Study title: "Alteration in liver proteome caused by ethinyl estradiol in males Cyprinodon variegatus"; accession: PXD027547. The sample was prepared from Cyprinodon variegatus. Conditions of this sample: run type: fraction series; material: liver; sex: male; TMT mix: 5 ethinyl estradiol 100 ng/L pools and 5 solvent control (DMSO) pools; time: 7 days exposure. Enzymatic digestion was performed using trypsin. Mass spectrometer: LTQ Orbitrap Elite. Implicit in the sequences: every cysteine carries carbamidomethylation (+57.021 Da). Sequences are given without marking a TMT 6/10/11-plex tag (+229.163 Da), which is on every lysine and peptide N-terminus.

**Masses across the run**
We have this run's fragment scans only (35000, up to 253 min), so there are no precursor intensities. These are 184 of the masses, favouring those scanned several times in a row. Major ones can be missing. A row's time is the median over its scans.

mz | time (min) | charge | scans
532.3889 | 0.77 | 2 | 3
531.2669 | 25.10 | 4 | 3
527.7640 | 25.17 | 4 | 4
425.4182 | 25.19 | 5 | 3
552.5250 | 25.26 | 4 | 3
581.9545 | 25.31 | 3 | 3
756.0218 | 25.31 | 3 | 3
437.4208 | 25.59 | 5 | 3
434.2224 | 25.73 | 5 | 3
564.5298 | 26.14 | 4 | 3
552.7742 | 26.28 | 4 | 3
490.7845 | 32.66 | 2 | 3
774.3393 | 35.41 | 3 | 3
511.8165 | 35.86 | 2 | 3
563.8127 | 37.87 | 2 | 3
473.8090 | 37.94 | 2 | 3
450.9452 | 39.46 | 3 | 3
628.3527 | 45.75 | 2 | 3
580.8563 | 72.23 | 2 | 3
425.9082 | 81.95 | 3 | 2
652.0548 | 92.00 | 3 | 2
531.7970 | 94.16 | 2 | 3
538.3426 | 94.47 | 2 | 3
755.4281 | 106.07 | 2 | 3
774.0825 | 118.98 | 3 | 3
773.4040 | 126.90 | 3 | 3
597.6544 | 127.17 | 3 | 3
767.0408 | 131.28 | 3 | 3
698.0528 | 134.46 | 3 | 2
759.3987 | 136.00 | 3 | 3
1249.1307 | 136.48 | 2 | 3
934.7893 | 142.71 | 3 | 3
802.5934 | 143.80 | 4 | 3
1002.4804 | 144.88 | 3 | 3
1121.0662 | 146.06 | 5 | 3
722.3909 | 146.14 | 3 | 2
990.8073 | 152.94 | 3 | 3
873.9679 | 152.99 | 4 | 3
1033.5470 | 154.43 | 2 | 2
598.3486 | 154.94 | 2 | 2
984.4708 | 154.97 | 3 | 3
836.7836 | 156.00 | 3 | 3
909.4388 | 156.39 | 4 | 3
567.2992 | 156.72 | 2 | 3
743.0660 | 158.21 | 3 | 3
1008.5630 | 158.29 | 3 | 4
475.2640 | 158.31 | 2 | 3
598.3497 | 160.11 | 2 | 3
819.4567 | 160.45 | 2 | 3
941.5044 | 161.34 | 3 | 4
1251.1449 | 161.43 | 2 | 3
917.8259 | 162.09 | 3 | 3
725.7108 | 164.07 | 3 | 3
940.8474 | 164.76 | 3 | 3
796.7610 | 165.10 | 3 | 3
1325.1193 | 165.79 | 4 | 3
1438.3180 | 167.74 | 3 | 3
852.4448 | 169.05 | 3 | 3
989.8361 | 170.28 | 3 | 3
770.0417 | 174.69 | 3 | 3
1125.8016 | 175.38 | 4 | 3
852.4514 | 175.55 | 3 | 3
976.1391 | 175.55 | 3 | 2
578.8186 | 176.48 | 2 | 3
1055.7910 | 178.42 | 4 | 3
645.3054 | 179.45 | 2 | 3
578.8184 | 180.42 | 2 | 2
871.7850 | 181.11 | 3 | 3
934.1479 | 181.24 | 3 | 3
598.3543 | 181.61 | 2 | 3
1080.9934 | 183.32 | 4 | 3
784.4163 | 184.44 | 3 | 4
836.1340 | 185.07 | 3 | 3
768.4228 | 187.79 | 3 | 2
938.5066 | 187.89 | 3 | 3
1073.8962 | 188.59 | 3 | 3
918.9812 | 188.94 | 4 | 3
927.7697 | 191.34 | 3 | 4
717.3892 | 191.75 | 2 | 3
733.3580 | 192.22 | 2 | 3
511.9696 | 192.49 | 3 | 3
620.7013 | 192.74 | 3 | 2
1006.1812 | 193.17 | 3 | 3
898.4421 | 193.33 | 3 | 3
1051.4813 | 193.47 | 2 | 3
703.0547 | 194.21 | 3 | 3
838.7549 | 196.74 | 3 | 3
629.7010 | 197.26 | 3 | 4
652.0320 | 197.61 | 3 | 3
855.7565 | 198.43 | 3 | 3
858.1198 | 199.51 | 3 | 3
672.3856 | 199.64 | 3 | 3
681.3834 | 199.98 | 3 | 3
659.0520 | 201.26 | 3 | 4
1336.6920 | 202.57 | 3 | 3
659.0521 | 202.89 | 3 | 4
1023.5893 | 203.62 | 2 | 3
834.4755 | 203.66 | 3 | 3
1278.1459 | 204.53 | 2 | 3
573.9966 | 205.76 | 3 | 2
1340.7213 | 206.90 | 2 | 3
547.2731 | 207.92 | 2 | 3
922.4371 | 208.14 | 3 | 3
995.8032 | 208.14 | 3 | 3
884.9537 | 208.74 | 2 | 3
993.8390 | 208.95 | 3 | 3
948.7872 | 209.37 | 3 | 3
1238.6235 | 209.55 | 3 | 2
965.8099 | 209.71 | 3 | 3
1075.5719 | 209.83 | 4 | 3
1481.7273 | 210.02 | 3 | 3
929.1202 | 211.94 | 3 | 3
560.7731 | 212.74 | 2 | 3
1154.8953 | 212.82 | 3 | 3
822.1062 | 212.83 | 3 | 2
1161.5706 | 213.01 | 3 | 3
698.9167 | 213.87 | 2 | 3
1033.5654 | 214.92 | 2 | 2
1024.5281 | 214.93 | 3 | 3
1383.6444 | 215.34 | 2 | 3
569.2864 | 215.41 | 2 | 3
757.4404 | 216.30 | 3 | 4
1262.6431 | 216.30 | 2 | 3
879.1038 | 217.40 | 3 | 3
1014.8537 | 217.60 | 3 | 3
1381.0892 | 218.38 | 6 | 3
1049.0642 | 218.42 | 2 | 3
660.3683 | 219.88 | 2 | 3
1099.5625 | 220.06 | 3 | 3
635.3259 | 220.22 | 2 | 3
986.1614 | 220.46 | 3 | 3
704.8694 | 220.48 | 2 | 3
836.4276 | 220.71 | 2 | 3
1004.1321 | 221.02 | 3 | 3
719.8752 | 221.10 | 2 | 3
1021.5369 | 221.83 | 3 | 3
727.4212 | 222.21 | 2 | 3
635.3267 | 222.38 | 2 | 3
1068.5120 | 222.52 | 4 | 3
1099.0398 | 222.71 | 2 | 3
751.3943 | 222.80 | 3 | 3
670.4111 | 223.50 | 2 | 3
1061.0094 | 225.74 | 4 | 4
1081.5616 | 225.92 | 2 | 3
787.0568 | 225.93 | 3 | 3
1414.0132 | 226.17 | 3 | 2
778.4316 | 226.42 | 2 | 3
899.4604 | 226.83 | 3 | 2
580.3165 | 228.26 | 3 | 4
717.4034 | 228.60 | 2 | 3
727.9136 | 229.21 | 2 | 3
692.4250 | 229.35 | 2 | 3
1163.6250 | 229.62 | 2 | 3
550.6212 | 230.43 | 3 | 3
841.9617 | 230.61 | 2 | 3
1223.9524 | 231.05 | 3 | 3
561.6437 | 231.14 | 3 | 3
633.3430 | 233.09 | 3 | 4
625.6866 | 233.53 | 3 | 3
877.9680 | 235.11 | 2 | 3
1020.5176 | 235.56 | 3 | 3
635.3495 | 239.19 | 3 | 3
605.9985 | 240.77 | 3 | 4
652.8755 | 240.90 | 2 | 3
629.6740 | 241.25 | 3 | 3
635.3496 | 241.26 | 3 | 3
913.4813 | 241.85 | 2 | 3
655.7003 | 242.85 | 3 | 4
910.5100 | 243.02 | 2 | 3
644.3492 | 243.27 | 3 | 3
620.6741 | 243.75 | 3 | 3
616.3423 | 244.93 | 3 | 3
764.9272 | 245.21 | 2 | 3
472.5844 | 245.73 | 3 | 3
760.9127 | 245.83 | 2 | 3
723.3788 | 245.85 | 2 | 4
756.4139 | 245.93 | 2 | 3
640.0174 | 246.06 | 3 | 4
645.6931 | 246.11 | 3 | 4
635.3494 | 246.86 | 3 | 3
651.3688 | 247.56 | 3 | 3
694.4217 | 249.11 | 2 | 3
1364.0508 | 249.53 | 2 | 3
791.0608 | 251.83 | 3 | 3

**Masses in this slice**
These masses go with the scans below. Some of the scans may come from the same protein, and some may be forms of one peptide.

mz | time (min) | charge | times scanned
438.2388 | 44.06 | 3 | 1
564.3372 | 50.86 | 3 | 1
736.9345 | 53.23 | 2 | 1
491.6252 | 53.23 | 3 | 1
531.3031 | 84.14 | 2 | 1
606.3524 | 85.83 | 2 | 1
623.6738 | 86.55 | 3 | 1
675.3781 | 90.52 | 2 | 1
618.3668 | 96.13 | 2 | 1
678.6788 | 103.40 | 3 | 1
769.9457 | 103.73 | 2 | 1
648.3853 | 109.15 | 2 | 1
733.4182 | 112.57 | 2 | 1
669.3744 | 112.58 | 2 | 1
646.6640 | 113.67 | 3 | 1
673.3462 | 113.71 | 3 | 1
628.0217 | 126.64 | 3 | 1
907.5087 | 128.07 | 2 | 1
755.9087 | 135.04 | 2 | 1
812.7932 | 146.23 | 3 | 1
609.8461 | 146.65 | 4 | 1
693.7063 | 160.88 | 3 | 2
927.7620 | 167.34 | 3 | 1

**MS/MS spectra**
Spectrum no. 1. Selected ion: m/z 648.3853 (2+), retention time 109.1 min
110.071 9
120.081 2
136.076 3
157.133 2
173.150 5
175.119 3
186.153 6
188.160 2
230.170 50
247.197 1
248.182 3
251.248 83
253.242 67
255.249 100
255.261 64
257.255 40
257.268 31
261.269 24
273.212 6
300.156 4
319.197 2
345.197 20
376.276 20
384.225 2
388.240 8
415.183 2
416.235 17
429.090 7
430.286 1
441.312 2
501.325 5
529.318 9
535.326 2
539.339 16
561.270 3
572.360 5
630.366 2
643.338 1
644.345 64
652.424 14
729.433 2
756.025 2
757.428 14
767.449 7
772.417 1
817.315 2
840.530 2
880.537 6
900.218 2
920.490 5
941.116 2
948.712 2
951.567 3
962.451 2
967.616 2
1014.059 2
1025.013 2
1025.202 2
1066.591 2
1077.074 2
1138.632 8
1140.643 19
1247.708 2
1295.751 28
Suggested sequence: DALDIYK
Assignment confidence: secure, 98%
Source protein: Si:ch211-200p22.4 (A0A3Q2CSR4)
Assignments:
376.28	y1+ +K
539.34	y2+ +Y
652.42	y3+ +I
767.45	y4+ +D
384.23	y4++
880.54	y5+ +L
951.57	y6+ +A
345.20	b1+ +D
416.24	b2+ +A
529.32	b3+ +L
644.35	b4+ +D
757.43	b5+ +I
920.49	b6+ +Y
388.24	a2+
501.33	a3+
729.43	a5+
300.16	int(ALD)
136.08	imm Y
230.17	cleaved tag

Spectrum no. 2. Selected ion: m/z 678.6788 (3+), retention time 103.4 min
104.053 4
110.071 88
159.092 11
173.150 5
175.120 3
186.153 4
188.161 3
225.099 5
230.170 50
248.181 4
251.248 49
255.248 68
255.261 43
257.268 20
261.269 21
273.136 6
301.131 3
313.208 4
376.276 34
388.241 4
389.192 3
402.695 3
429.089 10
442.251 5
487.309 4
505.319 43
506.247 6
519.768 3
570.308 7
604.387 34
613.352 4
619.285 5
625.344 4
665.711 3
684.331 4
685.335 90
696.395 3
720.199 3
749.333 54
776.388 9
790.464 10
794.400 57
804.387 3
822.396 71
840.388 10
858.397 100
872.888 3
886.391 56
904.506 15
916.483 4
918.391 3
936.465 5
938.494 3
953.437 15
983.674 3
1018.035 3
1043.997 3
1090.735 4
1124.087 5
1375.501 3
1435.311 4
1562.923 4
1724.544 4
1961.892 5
Suggested sequence: M[Oxidation]EQDHMINWVEK
Assignment confidence: secure, 99%
Source protein: ATP synthase subunit b (A0A3Q2CIH7)
Assignments:
376.28	y1+ +K
505.32	y2+ +E
604.39	y3+ +V
790.46	y4+ +W
904.51	y5+ +N
506.25	b2+ +M[Oxidation]E
749.33	b4+ +QD
886.39	b5+ +H
487.31	y2-H2O+
442.25	b2-CH4SO+
570.31	b3-CH4SO+
685.34	b4-CH4SO+
822.40	b5-CH4SO+
953.44	b6-CH4SO+
858.40	a5+
104.05	imm M
110.07	imm H
159.09	imm W
230.17	cleaved tag

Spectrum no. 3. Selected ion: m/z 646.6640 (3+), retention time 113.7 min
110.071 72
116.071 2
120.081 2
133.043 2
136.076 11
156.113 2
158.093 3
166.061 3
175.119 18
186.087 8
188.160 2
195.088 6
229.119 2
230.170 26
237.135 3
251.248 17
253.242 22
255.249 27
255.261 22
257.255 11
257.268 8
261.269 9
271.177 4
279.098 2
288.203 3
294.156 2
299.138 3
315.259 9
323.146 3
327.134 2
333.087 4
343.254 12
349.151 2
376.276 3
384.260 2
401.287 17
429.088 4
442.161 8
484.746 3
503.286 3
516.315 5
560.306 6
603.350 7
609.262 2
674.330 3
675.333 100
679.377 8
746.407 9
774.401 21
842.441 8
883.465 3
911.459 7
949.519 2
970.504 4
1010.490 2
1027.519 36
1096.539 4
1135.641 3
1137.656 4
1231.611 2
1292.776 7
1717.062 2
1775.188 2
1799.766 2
Suggested sequence: ICGDVHGQYYDLLR
Assignment confidence: secure, 99%
Source protein: Serine/threonine-protein phosphatase (A0A3Q2E9D9)
Assignments:
175.12	y1+ +R
288.20	y2+ +L
401.29	y3+ +L
516.32	y4+ +D
679.38	y5+ +Y
842.44	y6+ +Y
970.50	y7+ +Q
1027.52	y8+ +G
343.25	b1+ +I
503.29	b2+ +C
560.31	b3+ +G
675.33	b4+ +D
774.40	b5+ +V
911.46	b6+ +H
484.75	b7++ +G
1096.54	b8+ +Q
158.09	y1-NH3+
271.18	y2-NH3+
384.26	y3-NH3+
1010.49	y8-NH3+
315.26	a1+
746.41	a5+
883.47	a6+
186.09	int(GQ)
195.09	int(HG)
229.12	int(DL)
237.14	int(VH)
279.10	int(YD)
294.16	int(VHG)
299.14	int(YY-CO)
323.15	int(HGQ)
327.13	int(YY)
333.09	int(CGD)
349.15	int(GQY)
442.16	int(YYD)
110.07	imm H
133.04	imm C(cam)
136.08	imm Y
230.17	cleaved tag

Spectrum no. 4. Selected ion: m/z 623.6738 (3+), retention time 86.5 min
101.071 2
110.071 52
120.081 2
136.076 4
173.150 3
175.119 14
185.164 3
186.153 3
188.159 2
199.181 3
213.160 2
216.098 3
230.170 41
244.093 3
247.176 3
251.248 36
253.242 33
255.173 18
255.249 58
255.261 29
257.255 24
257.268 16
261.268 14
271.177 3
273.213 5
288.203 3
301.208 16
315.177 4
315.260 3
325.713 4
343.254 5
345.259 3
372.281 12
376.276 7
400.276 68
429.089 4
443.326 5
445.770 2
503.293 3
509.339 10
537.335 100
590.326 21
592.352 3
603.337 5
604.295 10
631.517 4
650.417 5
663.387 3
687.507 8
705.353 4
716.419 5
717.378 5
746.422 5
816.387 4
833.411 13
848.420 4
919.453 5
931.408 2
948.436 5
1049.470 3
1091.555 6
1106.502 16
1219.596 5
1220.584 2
Suggested sequence: AVHLLGTDQDSSQLR
Assignment confidence: secure, 99%
Source protein: Syntaxin-7 (A0A3Q2EGS2)
Assignments:
175.12	y1+ +R
288.20	y2+ +L
503.29	y4+ +SQ
590.33	y5+ +S
705.35	y6+ +D
833.41	y7+ +Q
948.44	y8+ +D
1106.50	y10+ +GT
1219.60	y11+ +L
301.21	b1+ +A
400.28	b2+ +V
537.34	b3+ +H
650.42	b4+ +L
325.71	b4++
271.18	y2-NH3+
816.39	y7-NH3+
931.41	y8-NH3+
273.21	a1+
372.28	a2+
509.34	a3+
216.10	int(SQ)
244.09	int(DQ)
101.07	imm Q
110.07	imm H
230.17	cleaved tag

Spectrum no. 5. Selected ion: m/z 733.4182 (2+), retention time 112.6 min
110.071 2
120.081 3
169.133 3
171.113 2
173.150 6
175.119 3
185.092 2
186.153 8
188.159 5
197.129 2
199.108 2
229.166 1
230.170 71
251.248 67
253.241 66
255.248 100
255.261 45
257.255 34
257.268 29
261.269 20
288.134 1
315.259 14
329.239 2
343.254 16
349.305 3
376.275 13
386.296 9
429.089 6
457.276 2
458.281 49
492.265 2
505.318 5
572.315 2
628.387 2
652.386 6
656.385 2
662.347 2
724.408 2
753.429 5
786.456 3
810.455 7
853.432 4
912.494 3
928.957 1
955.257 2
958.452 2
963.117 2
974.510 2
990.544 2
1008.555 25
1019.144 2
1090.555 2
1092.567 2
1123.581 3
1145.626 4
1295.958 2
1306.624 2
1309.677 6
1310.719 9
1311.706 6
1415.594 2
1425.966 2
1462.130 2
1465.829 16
Suggested sequence: LDPTGTFEK
Assignment confidence: secure, 99%
Source protein: 2,4-dienoyl-CoA reductase [(3E)-enoyl-CoA-producing], mitochondrial (A0A3Q2GQQ0)
Assignments:
376.28	y1+ +K
505.32	y2+ +E
652.39	y3+ +F
753.43	y4+ +T
810.46	y5+ +G
1008.56	y7+ +PT
1123.58	y8+ +D
343.25	b1+ +L
458.28	b2+ +D
656.39	b4+ +PT
1090.56	b8+
990.54	y7-H2O+
315.26	a1+
628.39	a4+
724.41	parent-H2O++
1465.83	parent+
120.08	imm F
230.17	cleaved tag

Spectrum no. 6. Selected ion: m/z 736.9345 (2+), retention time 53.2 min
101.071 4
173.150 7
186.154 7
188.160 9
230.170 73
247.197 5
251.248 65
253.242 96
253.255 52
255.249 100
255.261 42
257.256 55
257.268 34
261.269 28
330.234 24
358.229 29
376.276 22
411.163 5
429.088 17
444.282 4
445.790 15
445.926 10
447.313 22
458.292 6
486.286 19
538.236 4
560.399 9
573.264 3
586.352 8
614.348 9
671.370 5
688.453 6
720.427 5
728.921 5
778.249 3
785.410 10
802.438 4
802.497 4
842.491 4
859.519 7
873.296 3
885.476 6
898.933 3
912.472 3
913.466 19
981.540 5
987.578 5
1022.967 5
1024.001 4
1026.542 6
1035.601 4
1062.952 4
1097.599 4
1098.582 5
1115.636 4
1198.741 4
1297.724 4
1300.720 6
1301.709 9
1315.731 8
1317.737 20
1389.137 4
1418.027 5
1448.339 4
Suggested sequence: QQQGNQLAK
Assignment confidence: secure, 99%
Source protein: Syntaxin-7 (A0A3Q2EGS2)
Assignments:
376.28	y1+ +K
447.31	y2+ +A
560.40	y3+ +L
688.45	y4+ +Q
802.50	y5+ +N
859.52	y6+ +G
987.58	y7+ +Q
1115.64	y8+ +Q
358.23	b1+ +Q
486.29	b2+ +Q
614.35	b3+ +Q
671.37	b4+ +G
785.41	b5+ +N
913.47	b6+ +Q
1026.54	b7+ +L
1097.60	b8+ +A
842.49	y6-NH3+
330.23	a1+
458.29	a2+
586.35	a3+
885.48	a6+
101.07	imm Q
230.17	cleaved tag

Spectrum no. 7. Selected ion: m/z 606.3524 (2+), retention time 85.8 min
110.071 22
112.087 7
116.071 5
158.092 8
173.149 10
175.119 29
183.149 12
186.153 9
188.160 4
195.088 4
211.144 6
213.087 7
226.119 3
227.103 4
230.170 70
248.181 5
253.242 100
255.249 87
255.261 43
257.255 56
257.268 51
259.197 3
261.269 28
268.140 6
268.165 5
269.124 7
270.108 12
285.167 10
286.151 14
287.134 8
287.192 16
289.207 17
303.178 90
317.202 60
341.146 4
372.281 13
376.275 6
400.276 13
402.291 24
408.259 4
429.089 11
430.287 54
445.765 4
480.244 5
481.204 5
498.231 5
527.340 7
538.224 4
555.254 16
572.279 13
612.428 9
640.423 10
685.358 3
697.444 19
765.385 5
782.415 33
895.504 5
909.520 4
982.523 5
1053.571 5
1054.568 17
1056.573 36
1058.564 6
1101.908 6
Suggested sequence: SLPIGPDQR
Assignment confidence: secure, 99%
Source protein: Syntaxin-7 (A0A3Q2EGS2)
Assignments:
175.12	y1+ +R
303.18	y2+ +Q
572.28	y5+ +GPD
685.36	y6+ +I
782.42	y7+ +P
895.50	y8+ +L
317.20	b1+ +S
430.29	b2+ +L
527.34	b3+ +P
640.42	b4+ +I
697.44	b5+ +G
909.52	b7+ +PD
158.09	y1-NH3+
285.17	y2-H2O+
286.15	y2-NH3+
498.23	y4-NH3+
555.25	y5-NH3+
765.39	y7-NH3+
289.21	a1+
402.29	a2+
612.43	a4+
268.17	int(PIG)
270.11	int(GPD)
341.15	int(PDQ)
480.24	int(PIGPD)
112.09	imm R-NH3
230.17	cleaved tag

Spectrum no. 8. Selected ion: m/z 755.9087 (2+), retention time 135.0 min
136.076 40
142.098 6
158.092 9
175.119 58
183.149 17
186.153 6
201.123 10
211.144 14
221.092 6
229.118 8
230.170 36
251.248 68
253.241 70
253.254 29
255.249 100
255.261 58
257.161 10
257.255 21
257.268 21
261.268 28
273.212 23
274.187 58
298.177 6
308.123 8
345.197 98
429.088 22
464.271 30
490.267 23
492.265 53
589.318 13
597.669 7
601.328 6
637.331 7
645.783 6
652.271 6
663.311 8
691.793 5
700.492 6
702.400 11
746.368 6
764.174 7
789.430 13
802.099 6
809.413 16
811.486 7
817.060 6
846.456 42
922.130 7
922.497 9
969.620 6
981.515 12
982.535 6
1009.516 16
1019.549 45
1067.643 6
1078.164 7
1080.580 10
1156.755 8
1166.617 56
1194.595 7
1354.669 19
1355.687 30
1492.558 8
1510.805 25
Suggested sequence: DFPLSGYVEVR
Assignment confidence: secure, 99%
Source protein: NADH dehydrogenase [ubiquinone] iron-sulfur protein 3, mitochondrial (A0A3Q2DSV9)
Assignments:
175.12	y1+ +R
274.19	y2+ +V
809.41	y7+
922.50	y8+ +L
1019.55	y9+ +P
1166.62	y10+ +F
345.20	b1+ +D
492.27	b2+ +F
589.32	b3+ +P
702.40	b4+ +L
789.43	b5+ +S
846.46	b6+ +G
1009.52	b7+ +Y
158.09	y1-NH3+
257.16	y2-NH3+
464.27	a2+
981.52	a7+
1510.81	parent+
183.15	int(PL-CO)
201.12	int(LS)
211.14	int(PL)
221.09	int(GY)
229.12	int(VE)
298.18	int(PLS)
308.12	int(SGY)
136.08	imm Y
230.17	cleaved tag

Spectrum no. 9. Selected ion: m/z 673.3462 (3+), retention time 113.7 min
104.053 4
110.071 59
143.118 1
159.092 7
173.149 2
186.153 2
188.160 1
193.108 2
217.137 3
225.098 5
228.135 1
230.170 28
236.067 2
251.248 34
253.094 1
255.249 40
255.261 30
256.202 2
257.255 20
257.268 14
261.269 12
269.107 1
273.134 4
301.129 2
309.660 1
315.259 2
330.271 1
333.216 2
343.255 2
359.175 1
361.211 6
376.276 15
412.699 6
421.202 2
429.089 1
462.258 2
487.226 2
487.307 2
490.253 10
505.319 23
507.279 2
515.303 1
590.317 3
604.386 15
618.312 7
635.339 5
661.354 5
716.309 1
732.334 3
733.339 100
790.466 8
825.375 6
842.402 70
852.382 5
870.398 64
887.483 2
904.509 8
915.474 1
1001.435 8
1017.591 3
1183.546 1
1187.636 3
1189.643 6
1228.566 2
Relative to scan 2, this peptide measures about 16.00 Da lighter. Shared peaks include that scan's y1+, y2+, y3+, y4+ and y5+. Moved by the same mass: scan 2's b2+ to 490.25, b4+ to 733.34, b5+ to 870.40.
Suggested sequence: MEQDHMINWVEK
Assignment confidence: secure, 99%
Source protein: ATP synthase subunit b (A0A3Q2CIH7)
Assignments:
376.28	y1+ +K
505.32	y2+ +E
604.39	y3+ +V
790.47	y4+ +W
904.51	y5+ +N
1017.59	y6+ +I
361.21	b1+ +M
490.25	b2+ +E
618.31	b3+ +Q
733.34	b4+ +D
870.40	b5+ +H
1001.44	b6+ +M
1228.57	b8+ +IN
487.31	y2-H2O+
887.48	y5-NH3+
716.31	b4-NH3+
852.38	b5-H2O+
333.22	a1+
462.26	a2+
590.32	a3+
842.40	a5+
225.10	int(DH-CO)
228.14	int(IN)
253.09	int(DH)
269.11	int(HM)
273.13	int(NW-CO)
301.13	int(NW)
359.18	int(MIN)
104.05	imm M
110.07	imm H
159.09	imm W
230.17	cleaved tag

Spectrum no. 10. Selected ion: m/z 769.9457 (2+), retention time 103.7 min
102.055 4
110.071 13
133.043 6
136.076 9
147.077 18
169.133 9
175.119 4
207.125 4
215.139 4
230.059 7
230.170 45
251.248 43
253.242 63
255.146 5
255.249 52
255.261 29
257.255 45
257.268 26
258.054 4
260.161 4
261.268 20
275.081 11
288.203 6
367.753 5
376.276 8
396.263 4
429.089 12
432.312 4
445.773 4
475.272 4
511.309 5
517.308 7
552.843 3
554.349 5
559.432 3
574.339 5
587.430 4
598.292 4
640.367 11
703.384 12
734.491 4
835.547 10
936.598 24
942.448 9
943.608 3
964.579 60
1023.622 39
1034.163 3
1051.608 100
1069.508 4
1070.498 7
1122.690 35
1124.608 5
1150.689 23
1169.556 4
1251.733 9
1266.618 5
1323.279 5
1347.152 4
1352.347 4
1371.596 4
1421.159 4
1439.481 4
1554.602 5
Suggested sequence: KFTESVELQ
Assignment confidence: secure, 99%
Source protein: Ribosomal protein (A0A3Q2CH23)
Assignments:
147.08	y1+ +Q
260.16	y2+ +L
587.43	b1+ +K
734.49	b2+ +F
835.55	b3+ +T
964.58	b4+ +E
1051.61	b5+ +S
1150.69	b6+ +V
640.37	b7++ +E
517.31	b5-H2O++
559.43	a1+
936.60	a4+
1023.62	a5+
1122.69	a6+
102.06	imm E
230.17	cleaved tag

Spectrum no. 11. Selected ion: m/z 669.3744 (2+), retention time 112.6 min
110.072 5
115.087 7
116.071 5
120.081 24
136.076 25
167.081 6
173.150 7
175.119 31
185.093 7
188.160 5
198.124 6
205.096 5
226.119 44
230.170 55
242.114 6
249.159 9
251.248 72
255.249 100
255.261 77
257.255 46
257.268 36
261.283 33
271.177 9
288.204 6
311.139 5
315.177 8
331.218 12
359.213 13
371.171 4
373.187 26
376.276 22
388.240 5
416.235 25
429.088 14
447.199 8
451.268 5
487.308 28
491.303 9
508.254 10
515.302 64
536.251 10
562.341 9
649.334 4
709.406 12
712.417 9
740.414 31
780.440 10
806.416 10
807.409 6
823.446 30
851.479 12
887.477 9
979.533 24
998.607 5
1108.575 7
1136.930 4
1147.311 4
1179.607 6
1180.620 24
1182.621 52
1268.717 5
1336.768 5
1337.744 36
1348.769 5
Suggested sequence: EGVPQFYIR
Assignment confidence: secure, 99%
Source protein: Eukaryotic translation initiation factor 3 subunit C (EIF3C, A0A3Q2DS51)
Assignments:
175.12	y1+ +R
288.20	y2+ +I
451.27	y3+ +Y
823.45	y6+ +PQF
979.53	y8+ +GV
359.21	b1+ +E
416.24	b2+ +G
515.30	b3+ +V
740.41	b5+ +PQ
887.48	b6+ +F
271.18	y2-NH3+
806.42	y6-NH3+
331.22	a1+
388.24	a2+
487.31	a3+
712.42	a5+
1337.74	parent+
373.19	int(PQF)
536.25	int(PQFY)
649.33	int(PQFYI)
120.08	imm F
136.08	imm Y
230.17	cleaved tag

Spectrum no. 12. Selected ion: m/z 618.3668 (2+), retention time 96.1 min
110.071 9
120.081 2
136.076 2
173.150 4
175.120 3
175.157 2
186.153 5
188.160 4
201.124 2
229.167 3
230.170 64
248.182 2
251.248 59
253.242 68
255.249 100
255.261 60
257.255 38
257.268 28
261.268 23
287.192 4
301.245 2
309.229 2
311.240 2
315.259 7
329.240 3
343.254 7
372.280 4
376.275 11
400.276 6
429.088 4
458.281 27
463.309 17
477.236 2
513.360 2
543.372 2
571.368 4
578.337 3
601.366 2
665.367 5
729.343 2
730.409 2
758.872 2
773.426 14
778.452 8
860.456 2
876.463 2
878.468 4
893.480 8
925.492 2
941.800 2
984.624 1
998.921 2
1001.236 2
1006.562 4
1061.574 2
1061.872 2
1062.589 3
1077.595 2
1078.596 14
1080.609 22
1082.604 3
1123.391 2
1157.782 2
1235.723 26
Suggested sequence: LDLSDSK
Assignment confidence: probable, 90%
Source protein: Retinol dehydrogenase 12, like (A0A3Q2GNW8)
Assignments:
376.28	y1+ +K
463.31	y2+ +S
578.34	y3+ +D
665.37	y4+ +S
778.45	y5+ +L
893.48	y6+ +D
343.25	b1+ +L
458.28	b2+ +D
571.37	b3+ +L
773.43	b5+ +SD
860.46	b6+ +S
315.26	a1+
543.37	a3+
1235.72	parent+
230.17	cleaved tag

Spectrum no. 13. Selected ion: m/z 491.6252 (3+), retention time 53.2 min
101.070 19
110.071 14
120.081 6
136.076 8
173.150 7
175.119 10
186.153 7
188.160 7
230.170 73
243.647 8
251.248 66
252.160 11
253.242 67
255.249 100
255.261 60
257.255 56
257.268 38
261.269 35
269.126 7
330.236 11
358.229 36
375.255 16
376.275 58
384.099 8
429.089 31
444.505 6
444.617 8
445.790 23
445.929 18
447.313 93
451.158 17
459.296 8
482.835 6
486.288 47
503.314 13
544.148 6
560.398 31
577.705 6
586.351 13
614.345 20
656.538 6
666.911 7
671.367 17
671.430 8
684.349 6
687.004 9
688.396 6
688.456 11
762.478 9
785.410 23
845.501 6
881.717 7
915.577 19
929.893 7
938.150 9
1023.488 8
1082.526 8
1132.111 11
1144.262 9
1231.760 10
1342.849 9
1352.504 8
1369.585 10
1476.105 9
The same neutral mass as scan 6, at another charge and at about the same time. Shared peaks include that scan's b2+, b3+, b4+, b5+, y1+, y2+, y3+ and y4+.
Suggested sequence: QQQGNQLAK
Assignment confidence: secure, 99%
Source protein: Syntaxin-7 (A0A3Q2EGS2)
Assignments:
376.28	y1+ +K
447.31	y2+ +A
560.40	y3+ +L
688.46	y4+ +Q
358.23	b1+ +Q
486.29	b2+ +Q
614.35	b3+ +Q
671.37	b4+ +G
785.41	b5+ +N
671.43	y4-NH3+
330.24	a1+
586.35	a3+
101.07	imm Q
230.17	cleaved tag

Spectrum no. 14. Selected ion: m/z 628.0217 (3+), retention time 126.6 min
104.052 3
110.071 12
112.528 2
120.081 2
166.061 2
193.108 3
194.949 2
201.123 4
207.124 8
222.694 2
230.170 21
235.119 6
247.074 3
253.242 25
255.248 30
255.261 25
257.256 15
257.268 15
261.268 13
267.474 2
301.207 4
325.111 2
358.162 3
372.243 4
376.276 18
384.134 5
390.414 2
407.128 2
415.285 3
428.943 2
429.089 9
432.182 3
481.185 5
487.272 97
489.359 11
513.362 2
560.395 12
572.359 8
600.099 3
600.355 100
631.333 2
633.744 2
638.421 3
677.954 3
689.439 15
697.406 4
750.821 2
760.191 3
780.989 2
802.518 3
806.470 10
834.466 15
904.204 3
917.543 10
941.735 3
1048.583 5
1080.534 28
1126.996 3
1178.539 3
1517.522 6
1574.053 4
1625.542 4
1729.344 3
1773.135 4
Suggested sequence: AADLPHMDIEALK
Assignment confidence: secure, 99%
Source protein: Ribosomal protein (A0A3Q2CH23)
Assignments:
376.28	y1+ +K
489.36	y2+ +L
560.40	y3+ +A
689.44	y4+ +E
802.52	y5+ +I
917.54	y6+ +D
1048.58	y7+ +M
301.21	b1+ +A
372.24	b2+ +A
487.27	b3+ +D
600.36	b4+ +L
697.41	b5+ +P
834.47	b6+ +H
1080.53	b8+ +MD
572.36	a4+
806.47	a6+
207.12	int(PH-CO)
235.12	int(PH)
247.07	int(MD)
358.16	int(DIE)
384.13	int(HMD)
481.19	int(PHMD)
104.05	imm M
110.07	imm H
230.17	cleaved tag

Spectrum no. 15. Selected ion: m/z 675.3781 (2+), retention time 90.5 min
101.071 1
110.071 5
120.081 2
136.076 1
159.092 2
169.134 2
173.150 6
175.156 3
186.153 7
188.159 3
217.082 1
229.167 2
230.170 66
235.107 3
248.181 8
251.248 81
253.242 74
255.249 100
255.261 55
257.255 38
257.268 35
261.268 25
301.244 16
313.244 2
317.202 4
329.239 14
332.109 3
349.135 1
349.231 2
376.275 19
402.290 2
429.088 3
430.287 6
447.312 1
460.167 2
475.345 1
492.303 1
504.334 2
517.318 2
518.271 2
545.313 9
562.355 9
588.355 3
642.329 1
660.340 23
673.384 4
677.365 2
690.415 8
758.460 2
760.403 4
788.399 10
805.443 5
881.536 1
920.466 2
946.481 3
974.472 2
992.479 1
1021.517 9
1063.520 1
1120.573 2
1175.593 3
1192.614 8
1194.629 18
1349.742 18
Suggested sequence: VTDDQWK
Assignment confidence: secure, 99%
Source protein: 2,4-dienoyl-CoA reductase [(3E)-enoyl-CoA-producing], mitochondrial (A0A3Q2GQQ0)
Assignments:
376.28	y1+ +K
562.36	y2+ +W
690.42	y3+ +Q
805.44	y4+ +D
920.47	y5+ +D
1021.52	y6+ +T
329.24	b1+ +V
430.29	b2+ +T
545.31	b3+ +D
660.34	b4+ +D
788.40	b5+ +Q
974.47	b6+ +W
673.38	y3-NH3+
642.33	b4-H2O+
301.24	a1+
402.29	a2+
517.32	a3+
760.40	a5+
946.48	a6+
1349.74	parent+
101.07	imm Q
159.09	imm W
230.17	cleaved tag

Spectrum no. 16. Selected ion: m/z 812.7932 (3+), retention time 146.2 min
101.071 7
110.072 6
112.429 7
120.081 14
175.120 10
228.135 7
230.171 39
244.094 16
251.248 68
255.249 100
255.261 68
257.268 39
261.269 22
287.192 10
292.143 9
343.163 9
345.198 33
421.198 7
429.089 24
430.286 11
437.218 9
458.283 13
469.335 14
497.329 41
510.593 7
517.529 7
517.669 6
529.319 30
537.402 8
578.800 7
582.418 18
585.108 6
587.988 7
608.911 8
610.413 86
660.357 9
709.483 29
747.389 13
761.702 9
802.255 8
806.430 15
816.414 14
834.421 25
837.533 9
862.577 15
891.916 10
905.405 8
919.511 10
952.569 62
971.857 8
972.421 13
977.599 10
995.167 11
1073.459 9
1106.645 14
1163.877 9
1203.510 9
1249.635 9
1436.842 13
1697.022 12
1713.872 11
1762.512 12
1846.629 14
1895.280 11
Suggested sequence: DIAMSSLAQAIEDEKK
Assignment confidence: secure, 99%
Source protein: ATP synthase subunit b (A0A3Q2CIH7)
Assignments:
862.58	y3+ +EKK
977.60	y4+ +D
1106.65	y5+ +E
345.20	b1+ +D
458.28	b2+ +I
529.32	b3+ +A
660.36	b4+ +M
747.39	b5+ +S
834.42	b6+ +S
816.41	b6-H2O+
430.29	a2+
806.43	a6+
101.07	imm Q
230.17	cleaved tag

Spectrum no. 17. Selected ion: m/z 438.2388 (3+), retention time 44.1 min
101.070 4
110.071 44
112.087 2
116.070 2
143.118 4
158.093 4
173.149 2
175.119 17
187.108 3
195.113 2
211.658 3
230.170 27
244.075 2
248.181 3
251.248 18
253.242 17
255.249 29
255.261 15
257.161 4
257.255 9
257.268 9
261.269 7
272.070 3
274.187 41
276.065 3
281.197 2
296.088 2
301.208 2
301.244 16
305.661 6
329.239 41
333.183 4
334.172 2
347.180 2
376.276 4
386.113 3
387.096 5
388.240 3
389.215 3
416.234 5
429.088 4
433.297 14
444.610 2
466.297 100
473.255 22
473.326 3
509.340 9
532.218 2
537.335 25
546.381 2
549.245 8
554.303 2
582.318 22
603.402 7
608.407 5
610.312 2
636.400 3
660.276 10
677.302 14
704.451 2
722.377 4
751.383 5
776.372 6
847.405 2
Suggested sequence: VHAVQCDVR
Assignment confidence: secure, 99%
Source protein: 2,4-dienoyl-CoA reductase [(3E)-enoyl-CoA-producing], mitochondrial (A0A3Q2GQQ0)
Assignments:
175.12	y1+ +R
274.19	y2+ +V
389.22	y3+ +D
195.11	y3++
549.25	y4+ +C
677.30	y5+ +Q
776.37	y6+ +V
847.41	y7+ +A
329.24	b1+ +V
466.30	b2+ +H
537.34	b3+ +A
636.40	b4+ +V
158.09	y1-NH3+
257.16	y2-NH3+
532.22	y4-NH3+
660.28	y5-NH3+
301.24	a1+
509.34	a3+
608.41	a4+
276.07	int(CD)
101.07	imm Q
110.07	imm H
112.09	imm R-NH3
230.17	cleaved tag

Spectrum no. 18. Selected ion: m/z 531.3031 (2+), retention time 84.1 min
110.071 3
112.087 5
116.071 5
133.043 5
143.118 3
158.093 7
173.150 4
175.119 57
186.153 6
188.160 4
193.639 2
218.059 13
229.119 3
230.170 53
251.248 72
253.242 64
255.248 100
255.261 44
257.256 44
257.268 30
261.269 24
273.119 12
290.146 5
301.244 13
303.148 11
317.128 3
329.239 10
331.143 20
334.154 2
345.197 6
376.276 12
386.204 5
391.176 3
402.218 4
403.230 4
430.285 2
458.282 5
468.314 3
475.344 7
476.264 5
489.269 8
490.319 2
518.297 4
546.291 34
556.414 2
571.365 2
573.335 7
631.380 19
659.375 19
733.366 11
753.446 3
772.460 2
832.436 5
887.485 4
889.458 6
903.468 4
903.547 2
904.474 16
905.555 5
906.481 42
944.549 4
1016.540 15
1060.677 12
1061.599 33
Suggested sequence: VCGIIDR
Assignment confidence: secure, 99%
Source protein: Eukaryotic translation initiation factor 3 subunit C (EIF3C, A0A3Q2DS51)
Assignments:
175.12	y1+ +R
290.15	y2+ +D
403.23	y3+ +I
573.34	y5+ +GI
733.37	y6+ +C
329.24	b1+ +V
489.27	b2+ +C
546.29	b3+ +G
659.38	b4+ +I
772.46	b5+ +I
887.49	b6+ +D
158.09	y1-NH3+
273.12	y2-NH3+
386.20	y3-NH3+
301.24	a1+
518.30	a3+
631.38	a4+
1061.60	parent+
331.14	int(CGI)
112.09	imm R-NH3
133.04	imm C(cam)
230.17	cleaved tag

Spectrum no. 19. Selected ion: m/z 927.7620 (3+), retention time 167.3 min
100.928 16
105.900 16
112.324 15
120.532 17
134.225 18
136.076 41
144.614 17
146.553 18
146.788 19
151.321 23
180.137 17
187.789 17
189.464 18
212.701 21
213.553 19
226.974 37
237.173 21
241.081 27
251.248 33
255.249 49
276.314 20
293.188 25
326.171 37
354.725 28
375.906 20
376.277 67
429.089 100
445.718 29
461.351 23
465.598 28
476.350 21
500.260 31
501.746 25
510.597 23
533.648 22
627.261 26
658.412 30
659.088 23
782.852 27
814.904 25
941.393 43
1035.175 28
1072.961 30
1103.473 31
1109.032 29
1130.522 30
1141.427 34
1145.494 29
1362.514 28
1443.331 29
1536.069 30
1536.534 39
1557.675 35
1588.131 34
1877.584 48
Suggested sequence: unidentified

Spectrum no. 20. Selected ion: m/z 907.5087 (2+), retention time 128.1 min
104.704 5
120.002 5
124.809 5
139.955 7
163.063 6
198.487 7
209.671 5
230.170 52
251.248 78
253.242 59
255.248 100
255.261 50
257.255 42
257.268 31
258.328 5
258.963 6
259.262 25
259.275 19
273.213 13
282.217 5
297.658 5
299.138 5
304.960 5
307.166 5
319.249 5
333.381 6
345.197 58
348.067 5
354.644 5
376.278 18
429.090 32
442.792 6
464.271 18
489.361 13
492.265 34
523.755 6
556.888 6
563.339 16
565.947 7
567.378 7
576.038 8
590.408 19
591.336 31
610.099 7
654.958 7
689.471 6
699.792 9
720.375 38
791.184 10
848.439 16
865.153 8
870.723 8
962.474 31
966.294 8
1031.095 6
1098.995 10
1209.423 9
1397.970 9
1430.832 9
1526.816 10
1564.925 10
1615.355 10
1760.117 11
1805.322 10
Suggested sequence: DFVEQNYVTLK
Assignment confidence: secure, 99%
Source protein: NADH dehydrogenase [ubiquinone] 1 alpha subcomplex subunit 2 (A0A3Q2DB63)
Assignments:
376.28	y1+ +K
489.36	y2+ +L
590.41	y3+ +T
689.47	y4+ +V
345.20	b1+ +D
492.27	b2+ +F
591.34	b3+ +V
720.38	b4+ +E
848.44	b5+ +Q
962.47	b6+ +N
464.27	a2+
563.34	a3+
230.17	cleaved tag

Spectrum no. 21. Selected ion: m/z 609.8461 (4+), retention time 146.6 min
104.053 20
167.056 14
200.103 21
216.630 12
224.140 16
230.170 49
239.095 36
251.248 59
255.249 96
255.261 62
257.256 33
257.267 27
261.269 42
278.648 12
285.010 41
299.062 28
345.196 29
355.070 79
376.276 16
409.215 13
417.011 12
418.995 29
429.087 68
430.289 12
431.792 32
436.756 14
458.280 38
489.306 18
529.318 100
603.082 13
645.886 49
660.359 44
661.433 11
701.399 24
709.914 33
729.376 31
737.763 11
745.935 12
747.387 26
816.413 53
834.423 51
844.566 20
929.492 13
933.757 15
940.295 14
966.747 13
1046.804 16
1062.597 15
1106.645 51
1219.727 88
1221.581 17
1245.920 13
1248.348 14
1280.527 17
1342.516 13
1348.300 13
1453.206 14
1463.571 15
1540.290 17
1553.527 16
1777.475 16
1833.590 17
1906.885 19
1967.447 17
Same neutral mass as scan 16, at another charge and at about the same time. Shared peaks include scan 16's b1+, b2+, b3+, b4+, b5+, b6+ and y5+.
Suggested sequence: DIAMSSLAQAIEDEKK
Assignment confidence: secure, 99%
Source protein: ATP synthase subunit b (A0A3Q2CIH7)
Assignments:
376.28	y1+ +K
431.79	y3++ +EK
489.31	y4++ +D
1106.65	y5+ +E
1219.73	y6+ +I
645.89	y7++ +A
709.91	y8++ +Q
345.20	b1+ +D
458.28	b2+ +I
529.32	b3+ +A
660.36	b4+ +M
747.39	b5+ +S
834.42	b6+ +S
844.57	y3-H2O+
701.40	y8-NH3++
729.38	b5-H2O+
816.41	b6-H2O+
929.49	b7-H2O+
430.29	a2+
200.10	int(AQ)
104.05	imm M
230.17	cleaved tag

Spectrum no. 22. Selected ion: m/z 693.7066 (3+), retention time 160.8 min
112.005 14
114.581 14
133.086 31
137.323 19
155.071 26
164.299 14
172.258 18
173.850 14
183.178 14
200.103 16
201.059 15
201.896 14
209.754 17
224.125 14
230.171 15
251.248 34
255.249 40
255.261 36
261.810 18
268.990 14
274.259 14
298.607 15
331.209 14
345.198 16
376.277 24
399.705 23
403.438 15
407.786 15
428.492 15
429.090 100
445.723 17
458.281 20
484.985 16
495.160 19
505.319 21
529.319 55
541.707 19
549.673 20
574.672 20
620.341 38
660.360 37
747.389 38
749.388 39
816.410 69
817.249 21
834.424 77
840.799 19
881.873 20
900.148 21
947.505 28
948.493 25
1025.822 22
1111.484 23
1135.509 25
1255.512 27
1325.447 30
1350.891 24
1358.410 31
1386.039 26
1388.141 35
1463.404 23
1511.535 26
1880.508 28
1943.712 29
Compared with scan 21, this peptide measures about 357.26 Da lighter. Recurring here: scan 21's b1+, b2+, b3+, b4+, b5+, b6+ and y1+. Moved by the same mass: scan 21's y5+ to 749.39 (y4+ here).
Suggested sequence: DIAMSSLAQAIEDEK
Assignment confidence: secure, 99%
Source protein: ATP synthase subunit b (A0A3Q2CIH7)
Assignments:
376.28	y1+ +K
505.32	y2+ +E
620.34	y3+ +D
749.39	y4+ +E
345.20	b1+ +D
458.28	b2+ +I
529.32	b3+ +A
660.36	b4+ +M
747.39	b5+ +S
834.42	b6+ +S
947.51	b7+ +L
816.41	b6-H2O+
230.17	cleaved tag

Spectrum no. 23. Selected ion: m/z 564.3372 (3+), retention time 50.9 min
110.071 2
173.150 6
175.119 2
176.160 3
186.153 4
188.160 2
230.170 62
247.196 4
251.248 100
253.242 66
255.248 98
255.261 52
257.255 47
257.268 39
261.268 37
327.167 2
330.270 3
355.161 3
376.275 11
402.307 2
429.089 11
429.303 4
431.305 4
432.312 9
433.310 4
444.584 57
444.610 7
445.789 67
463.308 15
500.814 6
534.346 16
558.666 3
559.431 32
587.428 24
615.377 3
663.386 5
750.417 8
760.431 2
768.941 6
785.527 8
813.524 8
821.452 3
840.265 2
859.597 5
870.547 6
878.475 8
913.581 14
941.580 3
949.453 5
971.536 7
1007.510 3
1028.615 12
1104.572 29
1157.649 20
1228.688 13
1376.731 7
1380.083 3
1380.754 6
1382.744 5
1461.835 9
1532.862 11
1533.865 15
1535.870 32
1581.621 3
Suggested sequence: KPEGASEASK
Assignment confidence: secure, 99%
Source protein: Eukaryotic translation initiation factor 3 subunit C (EIF3C, A0A3Q2DS51)
Assignments:
376.28	y1+ +K
463.31	y2+ +S
534.35	y3+ +A
663.39	y4+ +E
750.42	y5+ +S
821.45	y6+ +A
878.48	y7+ +G
1007.51	y8+ +E
1104.57	y9+ +P
587.43	b1+ +K
813.52	b3+ +PE
870.55	b4+ +G
941.58	b5+ +A
1028.62	b6+ +S
1157.65	b7+ +E
1228.69	b8+ +A
559.43	a1+
785.53	a3+
913.58	a5+
558.67	parent-NH3+++
355.16	int(PEGA)
230.17	cleaved tag

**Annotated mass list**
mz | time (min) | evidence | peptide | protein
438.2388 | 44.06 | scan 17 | VHAVQCDVR | 2,4-dienoyl-CoA reductase [(3E)-enoyl-CoA-producing], mitochondrial (A0A3Q2GQQ0)
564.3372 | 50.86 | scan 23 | KPEGASEASK | EIF3C
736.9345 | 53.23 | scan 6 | QQQGNQLAK | Syntaxin-7 (A0A3Q2EGS2)
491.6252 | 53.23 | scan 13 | QQQGNQLAK | Syntaxin-7 (A0A3Q2EGS2)
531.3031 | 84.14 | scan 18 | VCGIIDR | EIF3C
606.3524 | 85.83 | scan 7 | SLPIGPDQR | Syntaxin-7 (A0A3Q2EGS2)
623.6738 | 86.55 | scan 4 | AVHLLGTDQDSSQLR | Syntaxin-7 (A0A3Q2EGS2)
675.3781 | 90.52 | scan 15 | VTDDQWK | 2,4-dienoyl-CoA reductase [(3E)-enoyl-CoA-producing], mitochondrial (A0A3Q2GQQ0)
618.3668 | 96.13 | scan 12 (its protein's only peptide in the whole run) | LDLSDSK | Retinol dehydrogenase 12, like (A0A3Q2GNW8) (rests on one peptide)
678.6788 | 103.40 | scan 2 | M[Oxidation]EQDHMINWVEK | ATP synthase subunit b (A0A3Q2CIH7)
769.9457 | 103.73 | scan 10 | KFTESVELQ | Ribosomal protein (A0A3Q2CH23)
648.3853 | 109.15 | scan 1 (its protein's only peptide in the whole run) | DALDIYK | Si:ch211-200p22.4 (A0A3Q2CSR4) (rests on one peptide)
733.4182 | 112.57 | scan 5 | LDPTGTFEK | 2,4-dienoyl-CoA reductase [(3E)-enoyl-CoA-producing], mitochondrial (A0A3Q2GQQ0)
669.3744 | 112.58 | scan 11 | EGVPQFYIR | EIF3C
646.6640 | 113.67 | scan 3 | ICGDVHGQYYDLLR | Serine/threonine-protein phosphatase (A0A3Q2E9D9)
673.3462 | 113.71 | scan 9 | MEQDHMINWVEK | ATP synthase subunit b (A0A3Q2CIH7)
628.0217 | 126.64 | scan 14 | AADLPHMDIEALK | Ribosomal protein (A0A3Q2CH23)
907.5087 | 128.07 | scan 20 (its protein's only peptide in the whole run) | DFVEQNYVTLK | NADH dehydrogenase [ubiquinone] 1 alpha subcomplex subunit 2 (A0A3Q2DB63) (rests on one peptide)
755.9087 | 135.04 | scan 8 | DFPLSGYVEVR | NADH dehydrogenase [ubiquinone] iron-sulfur protein 3, mitochondrial (A0A3Q2DSV9)
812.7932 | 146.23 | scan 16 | DIAMSSLAQAIEDEKK | ATP synthase subunit b (A0A3Q2CIH7)
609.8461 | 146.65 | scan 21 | DIAMSSLAQAIEDEKK | ATP synthase subunit b (A0A3Q2CIH7)
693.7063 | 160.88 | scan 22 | DIAMSSLAQAIEDEK | ATP synthase subunit b (A0A3Q2CIH7)
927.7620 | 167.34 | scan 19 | not assigned | -

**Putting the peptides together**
- Scans 2, 9, 16, 21 and 22: 3 peptides of ATP synthase subunit b (A0A3Q2CIH7). These scans cover residues 136-151 and 206-217 of its 252 residues.
- Scans 4, 6, 7 and 13: 3 peptides of Syntaxin-7 (A0A3Q2EGS2). These scans cover residues 35-49, 56-64 and 75-83 of its 255 residues.
- Scans 5, 15 and 17: 3 peptides of 2,4-dienoyl-CoA reductase [(3E)-enoyl-CoA-producing], mitochondrial (A0A3Q2GQQ0). These scans cover residues 125-133, 266-274 and 331-337 of its 349 residues.
- Scans 10 and 14: 2 peptides of Ribosomal protein (A0A3Q2CH23). These scans cover residues 26-34 and 78-90 of its 216 residues.
- Scans 11, 18 and 23: 3 peptides of Eukaryotic translation initiation factor 3 subunit C (EIF3C, A0A3Q2DS51). These scans cover residues 99-107, 200-209 and 480-486 of its 927 residues.